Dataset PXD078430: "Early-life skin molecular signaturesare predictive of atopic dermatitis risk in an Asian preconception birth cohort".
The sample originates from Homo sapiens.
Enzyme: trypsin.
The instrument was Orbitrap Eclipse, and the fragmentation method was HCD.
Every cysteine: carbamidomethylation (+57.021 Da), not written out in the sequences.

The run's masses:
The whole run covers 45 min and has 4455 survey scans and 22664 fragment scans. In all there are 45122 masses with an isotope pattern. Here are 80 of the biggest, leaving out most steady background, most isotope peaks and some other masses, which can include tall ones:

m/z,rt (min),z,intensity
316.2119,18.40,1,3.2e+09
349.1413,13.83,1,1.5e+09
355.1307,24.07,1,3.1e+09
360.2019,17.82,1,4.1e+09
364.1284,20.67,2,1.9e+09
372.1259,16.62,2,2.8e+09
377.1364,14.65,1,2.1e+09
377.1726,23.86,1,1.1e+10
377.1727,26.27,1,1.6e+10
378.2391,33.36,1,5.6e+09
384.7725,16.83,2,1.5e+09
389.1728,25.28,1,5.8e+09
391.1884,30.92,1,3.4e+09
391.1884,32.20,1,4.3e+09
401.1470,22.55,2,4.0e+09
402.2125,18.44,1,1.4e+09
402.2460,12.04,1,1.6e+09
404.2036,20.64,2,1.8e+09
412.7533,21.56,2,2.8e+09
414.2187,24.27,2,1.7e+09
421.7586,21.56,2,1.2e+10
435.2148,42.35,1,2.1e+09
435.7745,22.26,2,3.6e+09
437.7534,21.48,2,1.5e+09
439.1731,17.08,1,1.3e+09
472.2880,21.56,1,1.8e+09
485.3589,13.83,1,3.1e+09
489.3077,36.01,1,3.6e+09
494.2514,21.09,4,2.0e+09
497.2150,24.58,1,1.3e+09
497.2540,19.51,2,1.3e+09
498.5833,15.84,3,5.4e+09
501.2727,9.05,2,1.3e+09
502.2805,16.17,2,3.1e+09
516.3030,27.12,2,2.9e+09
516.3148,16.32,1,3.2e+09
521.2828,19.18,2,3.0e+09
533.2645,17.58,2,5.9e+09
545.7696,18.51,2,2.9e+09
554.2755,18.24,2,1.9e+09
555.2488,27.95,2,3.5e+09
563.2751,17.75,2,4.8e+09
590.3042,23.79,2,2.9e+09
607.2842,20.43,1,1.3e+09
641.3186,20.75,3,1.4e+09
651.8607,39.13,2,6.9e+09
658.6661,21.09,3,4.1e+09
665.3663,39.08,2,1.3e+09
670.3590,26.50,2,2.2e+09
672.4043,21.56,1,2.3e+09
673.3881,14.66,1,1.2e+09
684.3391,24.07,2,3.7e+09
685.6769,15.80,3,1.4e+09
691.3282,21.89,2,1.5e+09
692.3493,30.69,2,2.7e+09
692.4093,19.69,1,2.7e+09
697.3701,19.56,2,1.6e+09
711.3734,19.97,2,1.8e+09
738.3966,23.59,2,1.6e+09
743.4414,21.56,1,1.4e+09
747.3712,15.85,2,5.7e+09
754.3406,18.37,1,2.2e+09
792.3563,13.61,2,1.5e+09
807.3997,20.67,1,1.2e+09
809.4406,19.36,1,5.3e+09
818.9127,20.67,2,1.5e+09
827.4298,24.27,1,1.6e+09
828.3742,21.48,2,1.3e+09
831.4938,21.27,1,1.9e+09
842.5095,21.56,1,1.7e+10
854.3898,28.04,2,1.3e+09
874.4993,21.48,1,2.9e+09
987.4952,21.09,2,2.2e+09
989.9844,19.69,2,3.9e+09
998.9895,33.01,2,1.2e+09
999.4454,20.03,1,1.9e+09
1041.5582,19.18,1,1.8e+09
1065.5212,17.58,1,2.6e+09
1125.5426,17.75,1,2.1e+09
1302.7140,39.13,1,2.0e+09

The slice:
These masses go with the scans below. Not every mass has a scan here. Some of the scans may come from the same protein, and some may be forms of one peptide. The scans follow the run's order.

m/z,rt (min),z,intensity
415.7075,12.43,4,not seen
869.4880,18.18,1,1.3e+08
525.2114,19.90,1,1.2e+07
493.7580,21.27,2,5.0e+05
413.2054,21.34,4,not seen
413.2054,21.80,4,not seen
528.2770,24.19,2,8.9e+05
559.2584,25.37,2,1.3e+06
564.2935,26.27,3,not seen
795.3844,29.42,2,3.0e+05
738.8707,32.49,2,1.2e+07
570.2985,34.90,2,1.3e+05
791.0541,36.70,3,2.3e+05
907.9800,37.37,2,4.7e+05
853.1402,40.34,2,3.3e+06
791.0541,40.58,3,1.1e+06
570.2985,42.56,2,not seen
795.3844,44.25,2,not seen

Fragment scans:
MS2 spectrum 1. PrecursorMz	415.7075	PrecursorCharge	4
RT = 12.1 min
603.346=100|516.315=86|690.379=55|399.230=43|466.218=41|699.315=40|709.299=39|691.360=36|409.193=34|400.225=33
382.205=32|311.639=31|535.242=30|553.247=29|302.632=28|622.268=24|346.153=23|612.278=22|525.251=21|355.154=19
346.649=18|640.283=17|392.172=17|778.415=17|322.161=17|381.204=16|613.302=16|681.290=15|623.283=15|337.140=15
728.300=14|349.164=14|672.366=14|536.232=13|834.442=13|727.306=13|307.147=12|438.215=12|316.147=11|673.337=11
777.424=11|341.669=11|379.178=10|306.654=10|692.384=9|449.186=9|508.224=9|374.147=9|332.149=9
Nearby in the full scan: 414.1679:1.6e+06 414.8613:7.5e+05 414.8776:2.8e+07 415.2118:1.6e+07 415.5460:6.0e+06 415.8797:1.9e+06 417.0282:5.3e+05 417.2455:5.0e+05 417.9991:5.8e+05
Fragment ions:
| m/z | ion |
|---|---|
| 349.164 | y3 +IGC |
| 535.242 | y4 +W |
| 622.268 | y5 +S |
| 709.299 | y6 +S |
| 316.147 | a3 |
Top hit: EDVVSVVK[Label:13C(6)15N(2)]SSSWIGC - possible, 50%; or other - possible, 50%
Protein: Matrix metalloproteinase-20 (MMP20, O60882), if the peptide is right

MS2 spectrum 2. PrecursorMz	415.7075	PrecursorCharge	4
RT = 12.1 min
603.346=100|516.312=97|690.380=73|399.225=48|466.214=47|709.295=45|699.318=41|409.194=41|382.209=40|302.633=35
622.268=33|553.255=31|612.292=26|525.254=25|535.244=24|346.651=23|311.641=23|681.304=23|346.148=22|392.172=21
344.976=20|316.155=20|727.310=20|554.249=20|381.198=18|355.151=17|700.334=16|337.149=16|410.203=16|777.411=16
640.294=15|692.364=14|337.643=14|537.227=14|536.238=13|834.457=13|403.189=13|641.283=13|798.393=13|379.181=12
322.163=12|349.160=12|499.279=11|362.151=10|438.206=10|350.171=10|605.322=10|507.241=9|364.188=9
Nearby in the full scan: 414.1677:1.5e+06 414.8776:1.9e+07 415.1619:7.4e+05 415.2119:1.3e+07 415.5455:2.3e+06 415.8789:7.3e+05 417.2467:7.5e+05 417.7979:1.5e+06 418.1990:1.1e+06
Fragment ions:
| m/z | ion |
|---|---|
| 349.160 | y3 +IGC |
| 535.244 | y4 +W |
| 622.268 | y5 +S |
| 709.295 | y6 +S |
| 507.241 | y9-H2O++ |
| 316.155 | a3 |
| 536.238 | y4 13C |
Top hit: EDVVSVVK[Label:13C(6)15N(2)]SSSWIGC - possible, 55%; or other - possible, 45%
Protein: Matrix metalloproteinase-20 (MMP20, O60882), if the peptide is right

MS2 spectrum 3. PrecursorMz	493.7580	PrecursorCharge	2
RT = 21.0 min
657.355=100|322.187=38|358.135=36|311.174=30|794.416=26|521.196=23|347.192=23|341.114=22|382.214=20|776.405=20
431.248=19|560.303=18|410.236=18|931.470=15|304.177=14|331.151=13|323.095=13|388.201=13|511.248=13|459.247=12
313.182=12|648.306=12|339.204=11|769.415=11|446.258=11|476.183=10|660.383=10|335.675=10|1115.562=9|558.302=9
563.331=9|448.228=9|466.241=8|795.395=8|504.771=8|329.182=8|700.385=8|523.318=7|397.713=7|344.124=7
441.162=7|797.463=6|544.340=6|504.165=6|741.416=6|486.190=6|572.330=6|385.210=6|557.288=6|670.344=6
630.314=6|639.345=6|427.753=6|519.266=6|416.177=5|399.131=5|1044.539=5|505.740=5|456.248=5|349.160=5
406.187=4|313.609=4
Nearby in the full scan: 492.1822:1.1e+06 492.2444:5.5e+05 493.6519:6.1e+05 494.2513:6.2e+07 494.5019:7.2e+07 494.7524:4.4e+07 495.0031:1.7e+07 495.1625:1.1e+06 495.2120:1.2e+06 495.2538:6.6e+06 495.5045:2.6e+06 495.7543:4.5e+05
Fragment ions:
| m/z | ion |
|---|---|
| 339.204 | b3 +R[Label:13C(6)15N(4)]TA |
| 511.248 | b5 +GD |
| 648.306 | b6 +H |
| 459.247 | y4-NH3 |
| 322.187 | b3-NH3 |
| 630.314 | b6-H2O |
Top hit: R[Label:13C(6)15N(4)]TAGDHPGR[Label:13C(6)15N(4)] - unlikely, 30%; or other - likely, 70%
Protein: Glutamine--fructose-6-phosphate aminotransferase [isomerizing] 1 (GFPT1, Q06210), if the peptide is right

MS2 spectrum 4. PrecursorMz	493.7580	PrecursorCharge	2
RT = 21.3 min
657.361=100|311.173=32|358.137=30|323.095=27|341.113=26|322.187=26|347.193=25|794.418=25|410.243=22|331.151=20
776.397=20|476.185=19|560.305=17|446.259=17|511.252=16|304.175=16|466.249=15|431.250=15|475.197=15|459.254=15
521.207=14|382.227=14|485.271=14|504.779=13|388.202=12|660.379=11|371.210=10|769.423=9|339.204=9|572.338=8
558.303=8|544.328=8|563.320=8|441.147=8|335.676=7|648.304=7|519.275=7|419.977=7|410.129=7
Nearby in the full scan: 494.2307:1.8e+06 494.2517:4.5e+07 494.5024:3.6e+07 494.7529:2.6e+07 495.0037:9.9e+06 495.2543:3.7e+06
Fragment ions:
| m/z | ion |
|---|---|
| 339.204 | b3 +R[Label:13C(6)15N(4)]TA |
| 511.252 | b5 +GD |
| 648.304 | b6 +H |
| 322.187 | b3-NH3 |
Top hit: R[Label:13C(6)15N(4)]TAGDHPGR[Label:13C(6)15N(4)] - possible, 50%; or other - possible, 50%
Protein: Glutamine--fructose-6-phosphate aminotransferase [isomerizing] 1 (GFPT1, Q06210), if the peptide is right

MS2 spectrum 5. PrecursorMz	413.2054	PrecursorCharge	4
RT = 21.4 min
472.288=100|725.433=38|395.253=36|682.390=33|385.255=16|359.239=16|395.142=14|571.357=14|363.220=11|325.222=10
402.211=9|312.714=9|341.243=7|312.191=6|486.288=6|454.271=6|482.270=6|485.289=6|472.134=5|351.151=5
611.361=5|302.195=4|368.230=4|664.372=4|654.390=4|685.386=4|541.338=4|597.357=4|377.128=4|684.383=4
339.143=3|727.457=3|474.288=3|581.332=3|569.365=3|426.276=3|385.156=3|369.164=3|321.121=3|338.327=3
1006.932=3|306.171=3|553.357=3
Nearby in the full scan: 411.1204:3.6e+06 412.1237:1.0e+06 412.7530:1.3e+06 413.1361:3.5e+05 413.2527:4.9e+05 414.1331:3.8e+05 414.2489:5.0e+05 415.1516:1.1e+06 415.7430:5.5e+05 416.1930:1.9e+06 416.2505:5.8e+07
Fragment ions: -
Top hit: no peptide assigned

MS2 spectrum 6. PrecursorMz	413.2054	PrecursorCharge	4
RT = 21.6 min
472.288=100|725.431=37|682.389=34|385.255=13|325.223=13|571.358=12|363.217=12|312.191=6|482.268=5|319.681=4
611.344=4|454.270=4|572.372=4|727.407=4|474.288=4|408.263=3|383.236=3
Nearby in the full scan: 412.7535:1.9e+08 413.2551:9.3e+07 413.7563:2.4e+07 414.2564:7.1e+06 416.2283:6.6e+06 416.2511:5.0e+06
Fragment ions: -
Top hit: unknown

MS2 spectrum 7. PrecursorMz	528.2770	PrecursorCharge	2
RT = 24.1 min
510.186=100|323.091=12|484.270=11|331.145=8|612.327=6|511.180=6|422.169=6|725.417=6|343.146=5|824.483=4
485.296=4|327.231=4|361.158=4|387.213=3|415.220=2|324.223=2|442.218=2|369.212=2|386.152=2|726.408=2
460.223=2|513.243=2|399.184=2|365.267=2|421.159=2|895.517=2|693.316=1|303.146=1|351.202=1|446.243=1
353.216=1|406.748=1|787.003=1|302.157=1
Fragment ions:
| m/z | ion |
|---|---|
| 365.267 | y3 +LPK[Label:13C(6)15N(2)] |
| 612.327 | y5 +SC |
| 725.417 | y6 +L |
| 824.483 | y7 +V |
| 895.517 | y8 +A |
| 331.145 | b3 +CAV |
| 513.243 | b5-H2O |
| 303.146 | a3 |
| 726.408 | y6 13C |
Top hit: CAVLSCLPK[Label:13C(6)15N(2)] - probable, 90%
Protein: Beta-defensin 103 (DEFB103A, P81534)

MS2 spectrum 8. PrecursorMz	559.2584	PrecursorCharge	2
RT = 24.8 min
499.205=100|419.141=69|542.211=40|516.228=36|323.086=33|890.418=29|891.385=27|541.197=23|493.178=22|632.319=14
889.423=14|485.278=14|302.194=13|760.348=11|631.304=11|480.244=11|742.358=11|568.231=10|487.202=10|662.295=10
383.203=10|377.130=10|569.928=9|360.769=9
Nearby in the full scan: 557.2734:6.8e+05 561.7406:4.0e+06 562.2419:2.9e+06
Fragment ions:
| m/z | ion |
|---|---|
| 302.194 | y2 +FK[Label:13C(6)15N(2)] |
| 631.304 | y5 +AEE |
| 760.348 | y6 +E |
| 889.423 | y7 +E |
| 487.202 | b4 |
| 742.358 | y6-H2O |
Top hit: DLEEAEEFK[Label:13C(6)15N(2)] - probable, 85%; or other - unlikely, 15%
Protein: TATA box-binding protein-associated factor RNA polymerase I subunit B (TAF1B, Q53T94)

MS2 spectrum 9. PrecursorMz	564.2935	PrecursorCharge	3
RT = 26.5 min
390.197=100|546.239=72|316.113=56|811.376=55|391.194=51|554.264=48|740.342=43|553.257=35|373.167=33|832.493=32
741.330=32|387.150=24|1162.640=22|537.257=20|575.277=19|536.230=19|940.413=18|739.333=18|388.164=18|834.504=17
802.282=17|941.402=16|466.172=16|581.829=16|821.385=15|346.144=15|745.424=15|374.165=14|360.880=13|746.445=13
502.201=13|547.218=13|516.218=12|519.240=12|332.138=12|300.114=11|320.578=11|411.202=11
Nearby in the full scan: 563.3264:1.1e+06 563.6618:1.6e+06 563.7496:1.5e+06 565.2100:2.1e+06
Fragment ions: -
Top hit: unknown

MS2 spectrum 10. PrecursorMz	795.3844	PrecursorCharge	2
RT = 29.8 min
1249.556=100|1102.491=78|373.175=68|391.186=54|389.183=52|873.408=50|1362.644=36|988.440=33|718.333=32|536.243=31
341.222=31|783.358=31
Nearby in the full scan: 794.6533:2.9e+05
Fragment ions:
| m/z | ion |
|---|---|
| 873.408 | y7 |
| 988.440 | y8 +D |
| 1102.491 | y9 +N |
| 1249.556 | y10 +F |
| 1362.644 | y11 +L |
| 341.222 | b3 +NLL |
Top hit: NLLFNDNTECLAR[Label:13C(6)15N(4)] - probable, 90%
Protein: Lactotransferrin (LTF, P02788)

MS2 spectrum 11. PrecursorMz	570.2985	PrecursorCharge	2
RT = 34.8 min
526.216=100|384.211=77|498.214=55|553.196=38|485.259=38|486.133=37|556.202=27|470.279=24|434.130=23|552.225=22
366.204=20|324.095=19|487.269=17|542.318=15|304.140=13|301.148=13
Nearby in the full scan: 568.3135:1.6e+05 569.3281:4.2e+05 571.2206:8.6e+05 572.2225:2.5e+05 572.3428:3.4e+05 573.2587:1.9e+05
Fragment ions: -
Top hit: no peptide assigned

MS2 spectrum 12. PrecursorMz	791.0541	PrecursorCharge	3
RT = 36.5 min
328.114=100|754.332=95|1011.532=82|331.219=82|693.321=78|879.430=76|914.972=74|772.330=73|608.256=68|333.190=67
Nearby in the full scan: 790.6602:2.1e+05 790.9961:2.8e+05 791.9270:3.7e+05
Fragment ions:
| m/z | ion |
|---|---|
| 1011.532 | y16++ |
| 608.256 | b5 |
Top hit: FTTEEEVDYTVEK[Label:13C(6)15N(2)]CIQHVK[Label:13C(6)15N(2)] - possible, 40%; or other - possible, 60%
Protein: Cysteine desulfurase (NFS1, Q9Y697), if the peptide is right

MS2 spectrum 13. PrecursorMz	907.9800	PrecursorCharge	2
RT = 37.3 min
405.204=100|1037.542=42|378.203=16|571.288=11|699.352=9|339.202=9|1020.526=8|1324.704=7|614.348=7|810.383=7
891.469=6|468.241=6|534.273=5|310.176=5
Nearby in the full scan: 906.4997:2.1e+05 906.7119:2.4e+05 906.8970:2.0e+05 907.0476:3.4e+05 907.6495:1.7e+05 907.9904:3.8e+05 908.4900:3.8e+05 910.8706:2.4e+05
Fragment ions:
| m/z | ion |
|---|---|
| 891.469 | y8 |
| 405.204 | b3 +AFW |
| 571.288 | b4 +R[Label:13C(6)15N(4)] |
| 699.352 | b5 +Q |
Top hit: AFWR[Label:13C(6)15N(4)]QPAGPGSGIR[Label:13C(6)15N(4)]ER[Label:13C(6)15N(4)] - unlikely, 35%; or other - likely, 65%
Protein: Inactive C-alpha-formylglycine-generating enzyme 2 (SUMF2, Q8NBJ7), if the peptide is right

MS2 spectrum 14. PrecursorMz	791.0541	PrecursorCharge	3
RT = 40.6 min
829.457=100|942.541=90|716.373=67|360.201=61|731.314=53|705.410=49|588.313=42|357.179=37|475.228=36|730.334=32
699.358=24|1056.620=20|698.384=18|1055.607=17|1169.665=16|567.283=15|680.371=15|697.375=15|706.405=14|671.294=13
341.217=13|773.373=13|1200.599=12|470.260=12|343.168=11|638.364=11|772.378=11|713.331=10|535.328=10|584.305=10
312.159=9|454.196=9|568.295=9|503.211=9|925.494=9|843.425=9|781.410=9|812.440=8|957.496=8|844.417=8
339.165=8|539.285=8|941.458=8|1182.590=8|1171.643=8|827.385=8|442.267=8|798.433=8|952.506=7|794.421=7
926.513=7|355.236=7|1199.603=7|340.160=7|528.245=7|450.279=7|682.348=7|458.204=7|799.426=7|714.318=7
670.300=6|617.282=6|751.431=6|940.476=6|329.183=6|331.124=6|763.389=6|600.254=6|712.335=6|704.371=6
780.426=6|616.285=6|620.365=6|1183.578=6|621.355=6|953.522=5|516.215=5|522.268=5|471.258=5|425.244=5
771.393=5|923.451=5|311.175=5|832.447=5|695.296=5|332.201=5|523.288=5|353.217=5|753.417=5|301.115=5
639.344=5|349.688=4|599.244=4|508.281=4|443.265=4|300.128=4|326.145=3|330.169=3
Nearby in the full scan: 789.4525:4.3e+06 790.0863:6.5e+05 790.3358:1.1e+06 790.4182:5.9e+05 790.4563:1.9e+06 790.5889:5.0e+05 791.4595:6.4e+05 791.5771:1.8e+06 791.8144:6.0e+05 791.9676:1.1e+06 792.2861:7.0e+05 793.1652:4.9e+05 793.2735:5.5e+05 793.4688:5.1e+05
Fragment ions:
| m/z | ion |
|---|---|
| 799.426 | y9 |
| 343.168 | b7++ |
| 781.410 | y9-H2O |
| 925.494 | y11-H2O |
| 584.305 | y14-NH3++ |
| 926.513 | y11-H2O 13C |
Top hit: DGAMGPRGPPGPPGSPGSPGVTGPSGK - unlikely, 30%; or VLQDWNALK[Label:13C(6)15N(2)]SMIM[Oxidation]FGSQENK[Label:13C(6)15N(2)] - unlikely, 10%; or other - possible, 60%
More than one peptide fits the precursor and some of the fragments.

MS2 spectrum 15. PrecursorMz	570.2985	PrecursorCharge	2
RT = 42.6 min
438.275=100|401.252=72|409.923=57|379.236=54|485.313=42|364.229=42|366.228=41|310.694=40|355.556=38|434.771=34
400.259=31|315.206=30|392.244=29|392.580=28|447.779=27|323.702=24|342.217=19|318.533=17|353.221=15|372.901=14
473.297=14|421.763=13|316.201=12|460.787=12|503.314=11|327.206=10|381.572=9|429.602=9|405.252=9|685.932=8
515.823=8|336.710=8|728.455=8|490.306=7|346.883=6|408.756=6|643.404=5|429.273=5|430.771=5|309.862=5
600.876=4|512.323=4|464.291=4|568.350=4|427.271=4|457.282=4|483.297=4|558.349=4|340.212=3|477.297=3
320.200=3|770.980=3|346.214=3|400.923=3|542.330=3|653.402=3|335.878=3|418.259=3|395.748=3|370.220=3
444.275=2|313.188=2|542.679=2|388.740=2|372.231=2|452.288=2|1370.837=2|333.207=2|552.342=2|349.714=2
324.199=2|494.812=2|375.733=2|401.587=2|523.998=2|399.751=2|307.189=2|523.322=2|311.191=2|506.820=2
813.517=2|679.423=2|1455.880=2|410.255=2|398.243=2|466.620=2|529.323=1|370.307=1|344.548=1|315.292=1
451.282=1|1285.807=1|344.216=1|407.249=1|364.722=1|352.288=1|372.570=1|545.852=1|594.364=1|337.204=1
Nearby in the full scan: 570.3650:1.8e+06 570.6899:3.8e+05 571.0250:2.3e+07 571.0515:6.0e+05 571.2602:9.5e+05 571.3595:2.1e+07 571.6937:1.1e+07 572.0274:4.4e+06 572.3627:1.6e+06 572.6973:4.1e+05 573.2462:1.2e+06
Fragment ions: -
Top hit: no peptide assigned

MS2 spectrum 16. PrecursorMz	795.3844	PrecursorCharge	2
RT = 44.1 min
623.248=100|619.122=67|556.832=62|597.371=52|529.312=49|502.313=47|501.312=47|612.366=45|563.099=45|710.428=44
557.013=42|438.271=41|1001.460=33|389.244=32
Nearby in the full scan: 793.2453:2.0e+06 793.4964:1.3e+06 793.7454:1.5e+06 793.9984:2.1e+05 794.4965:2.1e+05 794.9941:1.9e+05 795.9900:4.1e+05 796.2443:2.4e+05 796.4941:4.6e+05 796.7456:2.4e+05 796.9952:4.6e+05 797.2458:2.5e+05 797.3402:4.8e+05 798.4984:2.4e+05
Fragment ions:
| m/z | ion |
|---|---|
| 597.371 | y5 |
| 623.248 | b5 |
Top hit: DYSEQEIQESIIK[Label:13C(6)15N(2)] - possible, 40%; or other - possible, 60%
Protein: Isoform 5 of Synaptotagmin-like protein 2 (SYTL2, Q9HCH5-7), if the peptide is right

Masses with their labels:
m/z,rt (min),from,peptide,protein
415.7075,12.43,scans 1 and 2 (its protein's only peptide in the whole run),EDVVSVVK[Label:13C(6)15N(2)]SSSWIGC (uncertain),"MMP20, if the peptide is right (rests on one peptide)"
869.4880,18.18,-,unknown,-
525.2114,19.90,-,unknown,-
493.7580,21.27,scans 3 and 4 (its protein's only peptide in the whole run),R[Label:13C(6)15N(4)]TAGDHPGR[Label:13C(6)15N(4)] (only a guess),"GFPT1, if the peptide is right (rests on one peptide)"
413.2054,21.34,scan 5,unknown,-
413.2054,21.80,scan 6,unknown,-
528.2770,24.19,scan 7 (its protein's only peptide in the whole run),CAVLSCLPK[Label:13C(6)15N(2)],DEFB103A (rests on one peptide)
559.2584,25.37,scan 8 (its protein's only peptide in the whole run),DLEEAEEFK[Label:13C(6)15N(2)],TAF1B (rests on one peptide)
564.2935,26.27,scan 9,unknown,-
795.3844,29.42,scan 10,NLLFNDNTECLAR[Label:13C(6)15N(4)],LTF
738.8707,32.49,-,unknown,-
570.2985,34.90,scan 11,unknown,-
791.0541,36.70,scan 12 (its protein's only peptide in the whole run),FTTEEEVDYTVEK[Label:13C(6)15N(2)]CIQHVK[Label:13C(6)15N(2)] (only a guess),"NFS1, if the peptide is right (rests on one peptide)"
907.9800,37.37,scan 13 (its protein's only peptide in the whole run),AFWR[Label:13C(6)15N(4)]QPAGPGSGIR[Label:13C(6)15N(4)]ER[Label:13C(6)15N(4)] (only a guess),"SUMF2, if the peptide is right (rests on one peptide)"
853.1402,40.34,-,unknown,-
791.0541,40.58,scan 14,DGAMGPRGPPGPPGSPGSPGVTGPSGK (only a guess),-
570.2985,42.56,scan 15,unknown,-
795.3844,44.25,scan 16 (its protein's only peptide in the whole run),DYSEQEIQESIIK[Label:13C(6)15N(2)] (only a guess),"SYTL2, if the peptide is right (rests on one peptide)"